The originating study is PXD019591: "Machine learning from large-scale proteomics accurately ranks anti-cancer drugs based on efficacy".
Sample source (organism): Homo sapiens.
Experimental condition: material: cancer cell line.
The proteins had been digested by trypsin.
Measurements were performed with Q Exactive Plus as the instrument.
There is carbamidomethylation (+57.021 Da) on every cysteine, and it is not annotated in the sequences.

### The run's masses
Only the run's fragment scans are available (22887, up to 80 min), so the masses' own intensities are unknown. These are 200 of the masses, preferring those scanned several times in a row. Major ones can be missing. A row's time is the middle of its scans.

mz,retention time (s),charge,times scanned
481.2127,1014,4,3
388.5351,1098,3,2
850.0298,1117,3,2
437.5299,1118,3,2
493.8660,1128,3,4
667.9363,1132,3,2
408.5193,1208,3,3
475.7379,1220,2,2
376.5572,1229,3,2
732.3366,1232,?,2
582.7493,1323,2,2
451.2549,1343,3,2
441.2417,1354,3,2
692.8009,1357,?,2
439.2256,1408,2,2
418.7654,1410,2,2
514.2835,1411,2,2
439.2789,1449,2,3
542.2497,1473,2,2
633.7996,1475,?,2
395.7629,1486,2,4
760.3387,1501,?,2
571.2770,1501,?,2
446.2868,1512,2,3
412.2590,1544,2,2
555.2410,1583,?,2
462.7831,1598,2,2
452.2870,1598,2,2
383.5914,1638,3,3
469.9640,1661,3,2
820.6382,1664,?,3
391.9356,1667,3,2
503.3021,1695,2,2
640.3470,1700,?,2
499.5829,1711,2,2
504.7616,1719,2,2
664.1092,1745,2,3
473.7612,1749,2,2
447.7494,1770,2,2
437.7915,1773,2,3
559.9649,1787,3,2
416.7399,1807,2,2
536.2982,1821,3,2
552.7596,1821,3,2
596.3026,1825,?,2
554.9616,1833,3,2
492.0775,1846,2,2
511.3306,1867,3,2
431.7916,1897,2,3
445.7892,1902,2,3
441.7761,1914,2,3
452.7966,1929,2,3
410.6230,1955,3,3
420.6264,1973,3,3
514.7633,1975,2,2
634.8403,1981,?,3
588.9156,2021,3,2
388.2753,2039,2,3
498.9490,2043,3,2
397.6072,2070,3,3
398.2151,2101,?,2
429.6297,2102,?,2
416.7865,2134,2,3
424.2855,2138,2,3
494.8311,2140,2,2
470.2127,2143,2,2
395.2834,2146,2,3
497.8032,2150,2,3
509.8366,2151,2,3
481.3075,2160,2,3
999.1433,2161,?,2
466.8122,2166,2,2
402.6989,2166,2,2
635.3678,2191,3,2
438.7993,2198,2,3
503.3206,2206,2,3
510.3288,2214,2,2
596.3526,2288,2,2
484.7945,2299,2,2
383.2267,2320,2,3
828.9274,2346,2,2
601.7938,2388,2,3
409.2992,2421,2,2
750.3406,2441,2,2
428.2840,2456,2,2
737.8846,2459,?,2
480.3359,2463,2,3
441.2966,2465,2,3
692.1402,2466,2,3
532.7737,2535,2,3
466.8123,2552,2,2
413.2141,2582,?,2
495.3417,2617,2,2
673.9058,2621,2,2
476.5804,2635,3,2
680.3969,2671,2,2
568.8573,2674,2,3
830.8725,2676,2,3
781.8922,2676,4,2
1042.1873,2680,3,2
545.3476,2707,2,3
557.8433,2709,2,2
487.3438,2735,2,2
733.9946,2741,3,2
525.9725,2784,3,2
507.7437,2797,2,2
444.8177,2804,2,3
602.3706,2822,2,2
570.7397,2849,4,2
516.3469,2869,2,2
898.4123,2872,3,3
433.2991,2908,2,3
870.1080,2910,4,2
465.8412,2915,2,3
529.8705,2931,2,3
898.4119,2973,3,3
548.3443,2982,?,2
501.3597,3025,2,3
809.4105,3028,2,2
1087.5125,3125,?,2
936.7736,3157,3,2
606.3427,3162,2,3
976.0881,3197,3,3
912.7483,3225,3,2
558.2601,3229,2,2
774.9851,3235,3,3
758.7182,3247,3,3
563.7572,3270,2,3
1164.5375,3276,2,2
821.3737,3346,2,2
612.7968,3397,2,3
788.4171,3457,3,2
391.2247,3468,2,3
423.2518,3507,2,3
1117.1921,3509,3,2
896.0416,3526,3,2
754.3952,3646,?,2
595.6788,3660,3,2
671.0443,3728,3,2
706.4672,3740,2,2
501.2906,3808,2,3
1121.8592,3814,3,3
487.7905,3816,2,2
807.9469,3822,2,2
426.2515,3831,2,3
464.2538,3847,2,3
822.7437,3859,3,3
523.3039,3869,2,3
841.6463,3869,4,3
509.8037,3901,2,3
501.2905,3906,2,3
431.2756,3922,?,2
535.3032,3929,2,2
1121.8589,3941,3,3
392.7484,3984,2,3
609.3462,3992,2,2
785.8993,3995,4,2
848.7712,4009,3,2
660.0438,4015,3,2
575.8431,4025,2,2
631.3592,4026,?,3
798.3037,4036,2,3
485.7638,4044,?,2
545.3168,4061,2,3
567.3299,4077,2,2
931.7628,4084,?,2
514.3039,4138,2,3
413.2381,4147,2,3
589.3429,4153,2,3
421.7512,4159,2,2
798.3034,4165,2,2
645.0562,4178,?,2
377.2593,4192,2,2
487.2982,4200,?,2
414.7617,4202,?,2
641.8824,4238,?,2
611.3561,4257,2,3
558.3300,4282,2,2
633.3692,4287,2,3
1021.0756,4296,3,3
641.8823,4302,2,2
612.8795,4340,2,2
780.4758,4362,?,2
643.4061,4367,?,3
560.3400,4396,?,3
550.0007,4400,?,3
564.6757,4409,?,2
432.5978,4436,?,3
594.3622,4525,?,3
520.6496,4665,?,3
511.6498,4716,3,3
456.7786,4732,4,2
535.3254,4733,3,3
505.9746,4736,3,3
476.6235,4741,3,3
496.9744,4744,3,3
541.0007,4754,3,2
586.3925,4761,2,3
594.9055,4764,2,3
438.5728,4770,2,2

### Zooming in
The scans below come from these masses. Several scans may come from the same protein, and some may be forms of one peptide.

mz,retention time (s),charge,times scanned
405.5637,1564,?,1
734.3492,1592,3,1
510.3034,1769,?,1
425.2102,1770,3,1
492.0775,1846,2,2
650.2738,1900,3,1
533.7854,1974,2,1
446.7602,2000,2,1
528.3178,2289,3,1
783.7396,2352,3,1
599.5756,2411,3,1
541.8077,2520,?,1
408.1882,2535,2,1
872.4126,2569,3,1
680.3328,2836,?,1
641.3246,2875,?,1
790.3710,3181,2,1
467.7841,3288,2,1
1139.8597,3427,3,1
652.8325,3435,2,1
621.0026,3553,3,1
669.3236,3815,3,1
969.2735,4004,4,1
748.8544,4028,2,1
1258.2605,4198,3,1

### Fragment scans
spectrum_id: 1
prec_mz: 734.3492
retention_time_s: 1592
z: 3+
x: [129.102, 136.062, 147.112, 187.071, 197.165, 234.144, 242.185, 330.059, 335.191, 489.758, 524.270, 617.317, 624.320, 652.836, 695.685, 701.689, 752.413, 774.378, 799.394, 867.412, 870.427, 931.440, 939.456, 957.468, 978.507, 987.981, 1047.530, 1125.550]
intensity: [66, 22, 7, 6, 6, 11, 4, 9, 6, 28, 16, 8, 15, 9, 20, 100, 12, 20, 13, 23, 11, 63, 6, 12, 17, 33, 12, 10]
Hits:
- KLGAGEGGEASVS[+79.9663]PEKTSTTSK [high]
Peak assignments: y1-H2O 129.102 | y1 147.112 | int(GE) 187.071 | y2 234.144 | b2 242.185 | y3 335.191 | y9^2 489.758 | y10-H3PO4^2 524.270 | y12-H3PO4^2 617.317 | y6 624.320 | y13-H3PO4^2 652.836 | precursor-H3PO4^3 701.689 | y7 752.413 | y16-H3PO4^2 774.378 | b9 799.394 | y18-H3PO4^2 867.412 | b10 870.427 | y20-H3PO4^2 931.440 | b11-H2O 939.456 | b11 957.468 | y9 978.507 | y21-H3PO4^2 987.981 | y10-H3PO4 1047.530 | b13-H3PO4 1125.550

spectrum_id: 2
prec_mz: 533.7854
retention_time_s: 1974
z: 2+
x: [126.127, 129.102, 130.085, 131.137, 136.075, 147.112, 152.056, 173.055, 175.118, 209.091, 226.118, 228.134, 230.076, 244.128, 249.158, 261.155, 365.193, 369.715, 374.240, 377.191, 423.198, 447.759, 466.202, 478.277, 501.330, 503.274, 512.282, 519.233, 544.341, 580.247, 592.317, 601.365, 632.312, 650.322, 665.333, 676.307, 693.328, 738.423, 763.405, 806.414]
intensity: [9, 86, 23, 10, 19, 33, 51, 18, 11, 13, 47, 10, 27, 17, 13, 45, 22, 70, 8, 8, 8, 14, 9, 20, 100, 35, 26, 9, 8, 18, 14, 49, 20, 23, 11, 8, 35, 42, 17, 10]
Hits:
- KS[+79.9663]INGLINK [high]
Peak assignments: y1-H2O 129.102 | y1-NH3 130.085 | y1 147.112 | y2-NH3 244.128 | y2 261.155 | y3 374.240 | y5 544.341 | b5 580.247 | a6 665.333 | b6-NH3 676.307 | b6 693.328 | b7 806.414

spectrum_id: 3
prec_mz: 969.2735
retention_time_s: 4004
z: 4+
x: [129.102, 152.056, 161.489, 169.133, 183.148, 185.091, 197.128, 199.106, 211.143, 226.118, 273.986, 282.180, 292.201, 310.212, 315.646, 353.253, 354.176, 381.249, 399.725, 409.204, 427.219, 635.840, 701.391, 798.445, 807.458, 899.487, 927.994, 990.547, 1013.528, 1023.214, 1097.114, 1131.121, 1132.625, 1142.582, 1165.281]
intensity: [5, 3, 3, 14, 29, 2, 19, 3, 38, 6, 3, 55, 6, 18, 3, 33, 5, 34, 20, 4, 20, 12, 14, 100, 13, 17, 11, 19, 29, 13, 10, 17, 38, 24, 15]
Hits:
- VPLAPITDPQQLQLS[+79.9663]PLKGLSLVDKENTPPALSGTR [fairly high]
Peak assignments: a2 169.133 | int(PL-CO) 183.148 | b2 197.128 | int(TP) 199.106 | int(PL) 211.143 | int(PQ) 226.118 | int(PLA) 282.180 | b3-H2O 292.201 | b3 310.212 | a4 353.253 | int(PQQ) 354.176 | b4 381.249 | y8^2 399.725 | int(PITD) 427.219 | y12^2 635.840 | y7 701.391 | y8 798.445 | b8 807.458 | y9 899.487 | y18^2 927.994 | y10 1013.528 | y28^3 1023.214 | y21^2 1097.114 | y11 1142.582 | y32^3 1165.281

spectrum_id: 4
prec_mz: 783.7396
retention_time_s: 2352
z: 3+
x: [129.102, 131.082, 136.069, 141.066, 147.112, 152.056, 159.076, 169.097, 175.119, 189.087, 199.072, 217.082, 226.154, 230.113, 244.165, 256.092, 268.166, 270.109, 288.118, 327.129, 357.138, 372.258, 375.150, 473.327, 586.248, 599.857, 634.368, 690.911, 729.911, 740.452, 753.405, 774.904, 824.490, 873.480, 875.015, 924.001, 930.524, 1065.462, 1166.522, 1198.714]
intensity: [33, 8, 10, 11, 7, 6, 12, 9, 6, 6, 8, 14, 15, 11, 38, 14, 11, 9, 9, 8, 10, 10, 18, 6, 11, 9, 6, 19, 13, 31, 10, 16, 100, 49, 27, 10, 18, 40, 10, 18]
Hits:
- GTDTQTPAVLS[+79.9663]PSKTQATLKPK [high]
Peak assignments: y1-H2O 129.102 | a2 131.082 | b2-H2O 141.066 | y1 147.112 | b2 159.076 | int(PA) 169.097 | int(TD-CO) 189.087 | int(TD-H2O) 199.072 | int(TD) 217.082 | y2-H2O 226.154 | int(TQ) 230.113 | y2 244.165 | b3-H2O 256.092 | int(PAV) 268.166 | b4-H2O 357.138 | y3 372.258 | b4 375.150 | b6-H2O 586.248 | y11^2 599.857 | y12-H3PO4^2 634.368 | y13-H3PO4^2 690.911 | y14-H3PO4^2 740.452 | y16-H3PO4^2 824.490 | y16^2 873.480 | y17-H3PO4^2 875.015 | y17^2 924.001 | y11 1198.714

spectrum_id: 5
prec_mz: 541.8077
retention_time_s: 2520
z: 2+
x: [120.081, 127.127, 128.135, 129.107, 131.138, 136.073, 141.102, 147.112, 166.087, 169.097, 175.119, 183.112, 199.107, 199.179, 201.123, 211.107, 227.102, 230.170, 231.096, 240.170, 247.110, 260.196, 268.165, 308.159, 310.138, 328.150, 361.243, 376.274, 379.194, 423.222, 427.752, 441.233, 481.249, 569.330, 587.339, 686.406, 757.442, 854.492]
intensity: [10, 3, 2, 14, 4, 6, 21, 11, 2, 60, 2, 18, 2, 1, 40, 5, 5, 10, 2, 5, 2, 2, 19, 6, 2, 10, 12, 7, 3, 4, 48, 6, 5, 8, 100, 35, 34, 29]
Hits:
- EVPAVPETLK [high]
Peak assignments: int(PA-CO) 141.102 | y1 147.112 | int(PA) 169.097 | int(PE-CO) 199.107 | a2 201.123 | b2-H2O 211.107 | int(PE) 227.102 | int(ET) 231.096 | y2 260.196 | int(VPA) 268.165 | b3-H2O 308.159 | int(PET-H2O) 310.138 | int(PET) 328.150 | y3 361.243 | b4-H2O 379.194 | y8^2 427.752 | int(PETL) 441.233 | y5-H2O 569.330 | y5 587.339 | y6 686.406 | y7 757.442 | y8 854.492

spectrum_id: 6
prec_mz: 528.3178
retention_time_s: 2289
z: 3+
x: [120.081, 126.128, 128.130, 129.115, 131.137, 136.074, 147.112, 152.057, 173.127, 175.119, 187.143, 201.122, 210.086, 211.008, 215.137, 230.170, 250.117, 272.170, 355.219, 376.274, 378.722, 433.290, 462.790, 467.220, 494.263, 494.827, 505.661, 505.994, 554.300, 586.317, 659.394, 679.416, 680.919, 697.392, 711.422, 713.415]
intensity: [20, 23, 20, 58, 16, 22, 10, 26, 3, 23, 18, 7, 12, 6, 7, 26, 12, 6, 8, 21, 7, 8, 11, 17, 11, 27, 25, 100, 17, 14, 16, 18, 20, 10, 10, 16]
Hits: unknown

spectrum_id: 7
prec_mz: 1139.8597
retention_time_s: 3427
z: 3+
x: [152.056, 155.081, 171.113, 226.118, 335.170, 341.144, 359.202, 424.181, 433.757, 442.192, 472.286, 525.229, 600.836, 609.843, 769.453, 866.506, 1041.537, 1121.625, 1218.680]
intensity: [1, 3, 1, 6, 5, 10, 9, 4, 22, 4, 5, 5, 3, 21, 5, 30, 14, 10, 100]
Hits:
- TSSDSALHTSVMNPS[+79.9663]PQDTYPGPTPPSILPSR [very low]
- TSSDSALHTS[+79.9663]VMNPSPQDTYPGPTPPSILPSR [very low]
- TSS[+79.9663]DSALHTSVMNPSPQDTYPGPTPPSILPSR [very low]
- TSSDS[+79.9663]ALHTSVMNPSPQDTYPGPTPPSILPSR [very low]
Peak assignments under the best match: int(PG) 155.081 | int(PQ) 226.118 | int(PQD) 341.144 | y3 359.202 | y8^2 433.757 | int(PQDT) 442.192 | y4 472.286 | y12-H2O^2 600.836 | y12^2 609.843 | y7 769.453 | y8 866.506 | y11 1121.625 | y12 1218.680

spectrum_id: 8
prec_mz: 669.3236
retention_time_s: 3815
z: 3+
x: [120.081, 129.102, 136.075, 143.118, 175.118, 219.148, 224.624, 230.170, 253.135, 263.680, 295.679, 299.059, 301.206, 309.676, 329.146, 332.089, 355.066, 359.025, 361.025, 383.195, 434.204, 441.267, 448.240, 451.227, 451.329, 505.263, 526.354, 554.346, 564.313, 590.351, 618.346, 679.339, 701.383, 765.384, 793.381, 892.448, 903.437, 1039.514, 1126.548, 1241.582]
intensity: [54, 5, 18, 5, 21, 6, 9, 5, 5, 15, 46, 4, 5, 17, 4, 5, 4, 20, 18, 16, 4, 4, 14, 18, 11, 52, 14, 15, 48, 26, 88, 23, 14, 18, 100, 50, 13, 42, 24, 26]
Hits: no reliable match

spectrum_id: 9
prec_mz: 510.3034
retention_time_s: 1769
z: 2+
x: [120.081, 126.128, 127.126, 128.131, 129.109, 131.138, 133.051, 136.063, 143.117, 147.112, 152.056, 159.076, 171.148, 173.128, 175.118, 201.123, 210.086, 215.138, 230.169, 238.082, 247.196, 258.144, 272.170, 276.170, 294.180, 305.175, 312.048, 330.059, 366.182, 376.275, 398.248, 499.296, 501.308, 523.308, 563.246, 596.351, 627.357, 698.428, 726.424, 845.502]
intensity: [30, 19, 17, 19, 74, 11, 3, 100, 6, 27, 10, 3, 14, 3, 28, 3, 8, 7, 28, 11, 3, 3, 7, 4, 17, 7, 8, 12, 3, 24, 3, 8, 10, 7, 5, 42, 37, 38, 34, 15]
Hits:
- RLQTQVFK [medium]
Peak assignments: Imm-F 120.081 | y1 147.112 | y2-H2O 276.170 | y2 294.180 | b5-H2O^2 305.175 | b3 398.248 | b4 499.296 | b5 627.357 | a6 698.428 | b6 726.424

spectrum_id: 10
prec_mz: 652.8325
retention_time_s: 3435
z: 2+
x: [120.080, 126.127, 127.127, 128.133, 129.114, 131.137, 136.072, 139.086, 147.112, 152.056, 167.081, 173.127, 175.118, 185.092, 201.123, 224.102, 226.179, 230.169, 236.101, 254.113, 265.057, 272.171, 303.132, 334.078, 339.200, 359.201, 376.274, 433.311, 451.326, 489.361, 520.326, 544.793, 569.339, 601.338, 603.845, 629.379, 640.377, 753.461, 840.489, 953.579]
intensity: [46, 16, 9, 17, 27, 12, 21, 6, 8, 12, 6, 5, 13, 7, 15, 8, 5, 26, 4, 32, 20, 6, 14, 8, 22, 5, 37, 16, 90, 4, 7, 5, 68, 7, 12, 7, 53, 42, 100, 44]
Hits:
- S[+79.9663]PSLSLAPLSPR [fairly high]
Peak assignments: Imm-R 129.114 | b2-H3PO4 167.081 | int(SL-CO) 173.127 | y1 175.118 | int(PS) 185.092 | int(SL) 201.123 | b3-H3PO4 254.113 | b2 265.057 | y2 272.171 | b3-H2O 334.078 | y3 359.201 | y5 569.339 | precursor-H3PO4^2 603.845 | y6 640.377 | y7 753.461 | y8 840.489 | y9 953.579

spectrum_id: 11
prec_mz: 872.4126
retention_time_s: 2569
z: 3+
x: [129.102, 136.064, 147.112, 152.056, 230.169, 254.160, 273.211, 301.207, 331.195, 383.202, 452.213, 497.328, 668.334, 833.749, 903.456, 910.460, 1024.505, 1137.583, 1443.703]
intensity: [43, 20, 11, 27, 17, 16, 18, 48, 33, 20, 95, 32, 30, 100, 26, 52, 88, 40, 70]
Hits:
- RPEPSTLENITDDKYATVSS[+79.9663]PSK [low]
- RPEPSTLENITDDKY[+79.9663]ATVSSPSK [very low]
- RPEPSTLENITDDKYATVS[+79.9663]SPSK [very low]
- RPEPSTLENITDDKYAT[+79.9663]VSSPSK [very low]
Peak assignments under the best match: y1-H2O 129.102 | y1 147.112 | b2 254.160 | y3 331.195 | b3 383.202 | b6 668.334 | b8 910.460 | b9 1024.505 | b10 1137.583

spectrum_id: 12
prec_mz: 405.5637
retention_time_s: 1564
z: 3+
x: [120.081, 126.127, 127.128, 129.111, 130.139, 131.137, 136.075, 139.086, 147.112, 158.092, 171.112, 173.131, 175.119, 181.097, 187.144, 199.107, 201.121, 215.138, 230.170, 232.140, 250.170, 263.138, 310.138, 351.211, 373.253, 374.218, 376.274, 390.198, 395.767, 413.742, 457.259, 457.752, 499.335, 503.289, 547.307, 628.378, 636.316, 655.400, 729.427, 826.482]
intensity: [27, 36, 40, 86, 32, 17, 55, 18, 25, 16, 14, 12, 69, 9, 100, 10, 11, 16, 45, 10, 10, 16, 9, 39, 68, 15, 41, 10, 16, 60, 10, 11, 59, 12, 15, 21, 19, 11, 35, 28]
Hits:
- TLSSPTEPVKR [high]
Peak assignments: y1-NH3 158.092 | y1 175.119 | a2 187.144 | b2 215.138 | y4^2 250.170 | y7^2 413.742 | y8^2 457.259 | y4 499.335 | y5 628.378 | y6 729.427 | y7 826.482

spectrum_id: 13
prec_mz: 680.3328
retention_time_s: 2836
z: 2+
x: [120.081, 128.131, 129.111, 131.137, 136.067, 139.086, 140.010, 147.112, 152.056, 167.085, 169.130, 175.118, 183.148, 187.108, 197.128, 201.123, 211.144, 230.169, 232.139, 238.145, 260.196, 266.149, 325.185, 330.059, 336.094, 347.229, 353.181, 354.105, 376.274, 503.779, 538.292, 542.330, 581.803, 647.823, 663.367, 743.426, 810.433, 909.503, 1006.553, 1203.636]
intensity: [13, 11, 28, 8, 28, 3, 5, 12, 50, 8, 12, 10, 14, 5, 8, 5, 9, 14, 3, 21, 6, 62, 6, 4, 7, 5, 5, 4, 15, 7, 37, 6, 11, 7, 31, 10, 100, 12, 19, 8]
Hits:
- VSS[+79.9663]PVFGATSSIK [high]
Peak assignments: Imm-F 120.081 | y1 147.112 | b2 187.108 | int(PV) 197.128 | int(SI) 201.123 | y2 260.196 | b3-H2O 336.094 | y3 347.229 | b4-H3PO4 353.181 | b3 354.105 | y10^2 503.779 | y11-H3PO4^2 538.292 | y12-H3PO4^2 581.803 | y7 663.367 | y8 810.433 | y9 909.503 | y10 1006.553

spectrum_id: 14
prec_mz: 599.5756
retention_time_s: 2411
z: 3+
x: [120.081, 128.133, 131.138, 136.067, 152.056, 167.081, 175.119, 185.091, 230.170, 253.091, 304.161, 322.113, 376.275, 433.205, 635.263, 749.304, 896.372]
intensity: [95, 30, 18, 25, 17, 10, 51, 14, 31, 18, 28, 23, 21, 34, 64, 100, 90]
Hits:
- DHS[+79.9663]PTPSVFNSDEER [fairly high]
- DHSPT[+79.9663]PSVFNSDEER [very low]
Peak assignments under the best match: Imm-F 120.081 | int(PS-H2O) 167.081 | y1 175.119 | int(PS) 185.091 | b2 253.091 | y2 304.161 | b3-H3PO4 322.113 | y3 433.205 | y5 635.263 | y6 749.304 | y7 896.372

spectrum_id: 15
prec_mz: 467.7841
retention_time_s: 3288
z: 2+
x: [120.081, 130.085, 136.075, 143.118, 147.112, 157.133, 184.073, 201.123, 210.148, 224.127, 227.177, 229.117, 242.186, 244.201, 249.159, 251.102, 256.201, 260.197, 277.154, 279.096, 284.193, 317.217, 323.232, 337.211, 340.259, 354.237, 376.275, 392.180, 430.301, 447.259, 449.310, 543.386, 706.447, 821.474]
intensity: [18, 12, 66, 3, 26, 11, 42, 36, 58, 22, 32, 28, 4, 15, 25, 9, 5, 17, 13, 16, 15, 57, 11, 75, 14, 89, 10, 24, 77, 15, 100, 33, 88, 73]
Hits:
- LDYILGLK [high]
Peak assignments: y1-NH3 130.085 | Imm-Y 136.075 | y1 147.112 | a2 201.123 | b2 229.117 | y2-H2O 242.186 | int(YI-CO) 249.159 | int(DY-CO) 251.102 | y2 260.197 | int(YI) 277.154 | int(DY) 279.096 | y3 317.217 | b3 392.180 | y4 430.301 | int(YILG) 447.259 | y5 543.386 | y6 706.447 | y7 821.474

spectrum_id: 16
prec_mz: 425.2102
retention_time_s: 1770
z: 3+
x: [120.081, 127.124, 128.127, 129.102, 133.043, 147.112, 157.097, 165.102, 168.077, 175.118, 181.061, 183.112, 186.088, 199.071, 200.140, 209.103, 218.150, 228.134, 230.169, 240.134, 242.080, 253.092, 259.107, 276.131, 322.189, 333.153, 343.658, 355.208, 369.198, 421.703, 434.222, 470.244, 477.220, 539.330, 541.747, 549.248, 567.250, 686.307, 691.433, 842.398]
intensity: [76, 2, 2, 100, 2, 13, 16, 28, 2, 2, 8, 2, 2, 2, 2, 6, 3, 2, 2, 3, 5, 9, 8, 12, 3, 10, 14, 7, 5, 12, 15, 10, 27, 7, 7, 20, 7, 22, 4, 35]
Hits: none found

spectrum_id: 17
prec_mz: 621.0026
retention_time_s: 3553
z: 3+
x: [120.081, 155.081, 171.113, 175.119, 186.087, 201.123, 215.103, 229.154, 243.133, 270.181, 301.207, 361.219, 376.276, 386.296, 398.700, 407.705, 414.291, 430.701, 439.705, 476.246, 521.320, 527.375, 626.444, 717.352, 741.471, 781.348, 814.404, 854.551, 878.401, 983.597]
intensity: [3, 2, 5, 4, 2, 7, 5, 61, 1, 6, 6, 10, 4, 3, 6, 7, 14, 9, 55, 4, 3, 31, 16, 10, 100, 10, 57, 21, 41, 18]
Hits: no peptide assigned

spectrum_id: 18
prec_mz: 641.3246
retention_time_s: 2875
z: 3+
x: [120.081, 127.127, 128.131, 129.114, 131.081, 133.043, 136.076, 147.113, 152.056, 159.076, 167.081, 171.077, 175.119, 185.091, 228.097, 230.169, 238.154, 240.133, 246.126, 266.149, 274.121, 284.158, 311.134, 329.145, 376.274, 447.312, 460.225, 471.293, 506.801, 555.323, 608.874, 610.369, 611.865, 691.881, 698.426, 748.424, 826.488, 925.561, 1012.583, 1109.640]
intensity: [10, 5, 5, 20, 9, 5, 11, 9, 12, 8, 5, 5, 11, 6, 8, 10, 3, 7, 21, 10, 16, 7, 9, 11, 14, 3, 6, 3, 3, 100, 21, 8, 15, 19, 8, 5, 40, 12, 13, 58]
Hits:
- SAS[+79.9663]TLCLPSVGAARPQVK [medium]
- SAST[+79.9663]LCLPSVGAARPQVK [very low]
- S[+79.9663]ASTLCLPSVGAARPQVK [very low]
Peak assignments under the best match: Imm-R 129.114 | a2 131.081 | Imm-C(cam) 133.043 | y1 147.113 | b2 159.076 | int(PS-H2O) 167.081 | int(PS) 185.091 | b3-H3PO4 228.097 | int(LC-CO) 246.126 | int(PSV-H2O) 266.149 | int(LC) 274.121 | int(PSV) 284.158 | b4-H3PO4 329.145 | y4 471.293 | y10^2 506.801 | y11^2 555.323 | y5-NH3 610.369 | y12^2 611.865 | y13^2 691.881 | y6 698.426 | y14^2 748.424 | y8 826.488 | y9 925.561 | y10 1012.583 | y11 1109.640

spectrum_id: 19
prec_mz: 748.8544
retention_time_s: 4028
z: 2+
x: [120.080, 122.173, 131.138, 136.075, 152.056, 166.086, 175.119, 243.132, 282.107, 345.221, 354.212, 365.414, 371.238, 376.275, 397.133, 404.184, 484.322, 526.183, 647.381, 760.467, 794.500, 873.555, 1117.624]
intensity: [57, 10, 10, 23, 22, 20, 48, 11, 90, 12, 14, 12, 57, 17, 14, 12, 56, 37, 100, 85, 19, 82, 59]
Hits:
- S[+79.9663]PDDELLYLPVR [high]
Peak assignments: Imm-Y 136.075 | y1 175.119 | int(EL) 243.132 | b3-H3PO4 282.107 | y3-NH3 354.212 | y3 371.238 | b4-H3PO4 397.133 | y4 484.322 | b5-H3PO4 526.183 | y5 647.381 | y6 760.467 | y7 873.555 | y9 1117.624

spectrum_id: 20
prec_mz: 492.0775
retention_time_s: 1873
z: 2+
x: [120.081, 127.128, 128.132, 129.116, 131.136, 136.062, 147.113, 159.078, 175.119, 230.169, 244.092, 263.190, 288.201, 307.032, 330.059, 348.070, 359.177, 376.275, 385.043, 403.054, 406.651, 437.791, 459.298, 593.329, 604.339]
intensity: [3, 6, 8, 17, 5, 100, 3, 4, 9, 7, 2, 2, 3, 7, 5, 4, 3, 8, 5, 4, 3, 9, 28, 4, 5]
Hits: none found

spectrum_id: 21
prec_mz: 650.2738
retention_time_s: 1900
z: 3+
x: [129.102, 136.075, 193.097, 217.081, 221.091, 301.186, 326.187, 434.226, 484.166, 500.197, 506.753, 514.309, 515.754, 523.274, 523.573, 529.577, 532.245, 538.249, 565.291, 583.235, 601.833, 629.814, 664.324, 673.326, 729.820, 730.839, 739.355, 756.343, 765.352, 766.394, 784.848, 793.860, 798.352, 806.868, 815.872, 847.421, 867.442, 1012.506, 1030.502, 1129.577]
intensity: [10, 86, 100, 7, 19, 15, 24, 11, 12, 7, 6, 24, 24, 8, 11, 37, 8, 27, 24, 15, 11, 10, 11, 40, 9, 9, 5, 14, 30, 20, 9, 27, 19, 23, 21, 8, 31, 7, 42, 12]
Hits:
- GYTS[+79.9663]DSEVYTDHGRPGK [fairly high]
Peak assignments: y1-H2O 129.102 | Imm-Y 136.075 | a2 193.097 | int(SE) 217.081 | b2 221.091 | y3 301.186 | y6^2 326.187 | y8^2 434.226 | y9-H2O^2 506.753 | y5 514.309 | y9^2 515.754 | y10^2 565.291 | y11^2 629.814 | y12-H2O^2 664.324 | y12^2 673.326 | y13^2 730.839 | y14-H3PO4^2 765.352 | y7 766.394 | y15-H3PO4^2 815.872 | y8 867.442 | y9 1030.502 | y10 1129.577

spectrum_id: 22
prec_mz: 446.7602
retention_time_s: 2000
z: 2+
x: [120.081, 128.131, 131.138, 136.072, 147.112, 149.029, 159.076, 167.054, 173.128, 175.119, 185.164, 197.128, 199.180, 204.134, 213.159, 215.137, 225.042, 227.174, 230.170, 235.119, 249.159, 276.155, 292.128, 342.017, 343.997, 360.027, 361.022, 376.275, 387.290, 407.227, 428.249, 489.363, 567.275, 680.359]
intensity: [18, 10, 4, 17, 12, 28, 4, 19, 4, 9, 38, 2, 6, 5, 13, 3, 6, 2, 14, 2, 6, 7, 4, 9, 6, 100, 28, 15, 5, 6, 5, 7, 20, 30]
Hits:
- VIIYQEK [low]
Peak assignments: y1 147.112 | a2 185.164 | b2 213.159 | y2 276.155 | y4 567.275 | y5 680.359

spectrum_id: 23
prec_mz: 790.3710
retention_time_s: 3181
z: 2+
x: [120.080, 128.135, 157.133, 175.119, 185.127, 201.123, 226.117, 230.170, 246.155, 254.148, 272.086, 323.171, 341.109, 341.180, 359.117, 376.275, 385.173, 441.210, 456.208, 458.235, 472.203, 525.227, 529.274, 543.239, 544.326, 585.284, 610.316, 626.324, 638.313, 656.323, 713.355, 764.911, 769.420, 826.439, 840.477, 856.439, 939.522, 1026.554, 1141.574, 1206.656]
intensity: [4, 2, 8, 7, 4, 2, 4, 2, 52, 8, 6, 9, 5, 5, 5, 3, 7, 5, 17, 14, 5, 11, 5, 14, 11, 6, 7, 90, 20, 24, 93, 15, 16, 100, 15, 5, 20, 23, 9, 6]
Hits:
- ALS[+79.9663]SDSILSPAPDAR [medium]
- ALSS[+79.9663]DSILSPAPDAR [very low]
Peak assignments under the best match: a2 157.133 | y1 175.119 | b2 185.127 | int(SI) 201.123 | y2 246.155 | b3-H3PO4 254.148 | b4-H3PO4 341.180 | y4-NH3 441.210 | b5-H3PO4 456.208 | y4 458.235 | y5 529.274 | b6-H3PO4 543.239 | y6 626.324 | b7-H3PO4 656.323 | y7 713.355 | y8 826.439 | b9-H3PO4 856.439 | y9 939.522 | y10 1026.554 | y11 1141.574

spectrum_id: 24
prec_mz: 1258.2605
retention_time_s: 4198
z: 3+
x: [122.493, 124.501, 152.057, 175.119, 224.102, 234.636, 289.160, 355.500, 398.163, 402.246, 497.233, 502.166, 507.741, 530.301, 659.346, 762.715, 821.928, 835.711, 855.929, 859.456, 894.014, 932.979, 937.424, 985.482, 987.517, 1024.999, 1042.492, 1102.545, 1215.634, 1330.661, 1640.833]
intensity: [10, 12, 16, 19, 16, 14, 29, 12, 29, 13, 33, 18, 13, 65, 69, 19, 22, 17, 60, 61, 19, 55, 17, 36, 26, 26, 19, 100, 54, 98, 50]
Hits:
- FPGDQVVNGAGPELSTGPSPGS[+79.9663]PTLDIDQSIEQLNR [medium]
- FPGDQVVNGAGPELSTGPSPGSPT[+79.9663]LDIDQSIEQLNR [very low]
Peak assignments under the best match: y1 175.119 | y2 289.160 | int(PGDQ) 398.163 | y3 402.246 | int(PGDQV) 497.233 | y4 530.301 | y5 659.346 | y15-H3PO4^2 855.929 | y7 859.456 | y17-H3PO4^2 932.979 | b10 985.482 | y8 987.517 | y19-H3PO4^2 1024.999 | b11 1042.492 | y9 1102.545 | y10 1215.634 | y11 1330.661

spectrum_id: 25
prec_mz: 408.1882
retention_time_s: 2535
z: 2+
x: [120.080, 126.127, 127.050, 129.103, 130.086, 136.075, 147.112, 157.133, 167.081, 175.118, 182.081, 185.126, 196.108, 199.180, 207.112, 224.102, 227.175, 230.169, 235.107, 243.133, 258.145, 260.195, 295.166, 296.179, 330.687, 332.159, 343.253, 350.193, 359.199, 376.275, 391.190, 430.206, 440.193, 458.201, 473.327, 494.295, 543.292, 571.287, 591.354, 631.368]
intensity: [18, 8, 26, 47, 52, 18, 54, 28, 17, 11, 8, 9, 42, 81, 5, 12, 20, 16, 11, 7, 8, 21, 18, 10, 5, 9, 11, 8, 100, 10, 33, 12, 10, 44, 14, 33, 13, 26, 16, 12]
Hits:
- GS[+79.9663]PSFLK [high]
Peak assignments: Imm-F 120.080 | b2-H3PO4 127.050 | y1-H2O 129.103 | y1-NH3 130.086 | y1 147.112 | int(SF-CO) 207.112 | b3-H3PO4 224.102 | int(SF) 235.107 | y2 260.195 | y5^2 296.179 | y6-H3PO4^2 330.687 | int(PSF) 332.159 | precursor-H3PO4^2 359.199 | b5-H3PO4 458.201 | y4 494.295 | b6-H3PO4 571.287 | y5 591.354

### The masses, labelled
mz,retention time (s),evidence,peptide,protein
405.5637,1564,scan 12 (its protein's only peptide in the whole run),TLSSPTEPVKR,PSMB10 (rests on one peptide)
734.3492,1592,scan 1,KLGAGEGGEASVS[+79.9663]PEKTSTTSK,TCOF1
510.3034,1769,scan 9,RLQTQVFK (uncertain),"RPS9, if the peptide is right"
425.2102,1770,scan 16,unlabelled,-
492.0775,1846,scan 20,unlabelled,-
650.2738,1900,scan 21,GYTS[+79.9663]DSEVYTDHGRPGK,GBF1 (or a close relative)
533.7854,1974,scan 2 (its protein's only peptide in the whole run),KS[+79.9663]INGLINK,CWC22 (rests on one peptide)
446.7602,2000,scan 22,VIIYQEK (uncertain),"PUF60 (or a close relative), if the peptide is right"
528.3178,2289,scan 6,unlabelled,-
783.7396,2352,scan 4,GTDTQTPAVLS[+79.9663]PSKTQATLKPK,NOP2
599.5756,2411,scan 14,DHS[+79.9663]PTPSVFNSDEER (site uncertain),FIP1L1
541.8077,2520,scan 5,EVPAVPETLK,RPL7
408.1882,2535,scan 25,GS[+79.9663]PSFLK,FAM83B
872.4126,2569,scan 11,RPEPSTLENITDDKYATVSS[+79.9663]PSK (site uncertain),OTUD4
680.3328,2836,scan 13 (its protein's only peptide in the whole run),VSS[+79.9663]PVFGATSSIK,RBBP8 (rests on one peptide)
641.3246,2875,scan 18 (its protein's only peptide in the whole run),SAS[+79.9663]TLCLPSVGAARPQVK (site uncertain),RHPN2P1 (or a close relative) (rests on one peptide)
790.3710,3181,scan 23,ALS[+79.9663]SDSILSPAPDAR (site uncertain),MISP
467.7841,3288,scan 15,LDYILGLK,RPS9
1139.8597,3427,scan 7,TSSDSALHTSVMNPS[+79.9663]PQDTYPGPTPPSILPSR (only a guess),"CRTC2, if the peptide is right"
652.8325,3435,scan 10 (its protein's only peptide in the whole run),S[+79.9663]PSLSLAPLSPR,CNKSR1 (rests on one peptide)
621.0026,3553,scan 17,unlabelled,-
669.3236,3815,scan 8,unlabelled,-
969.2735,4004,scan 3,VPLAPITDPQQLQLS[+79.9663]PLKGLSLVDKENTPPALSGTR,RRM2
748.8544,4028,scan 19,S[+79.9663]PDDELLYLPVR,TP63
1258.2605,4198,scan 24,FPGDQVVNGAGPELSTGPSPGS[+79.9663]PTLDIDQSIEQLNR (site uncertain),TNS3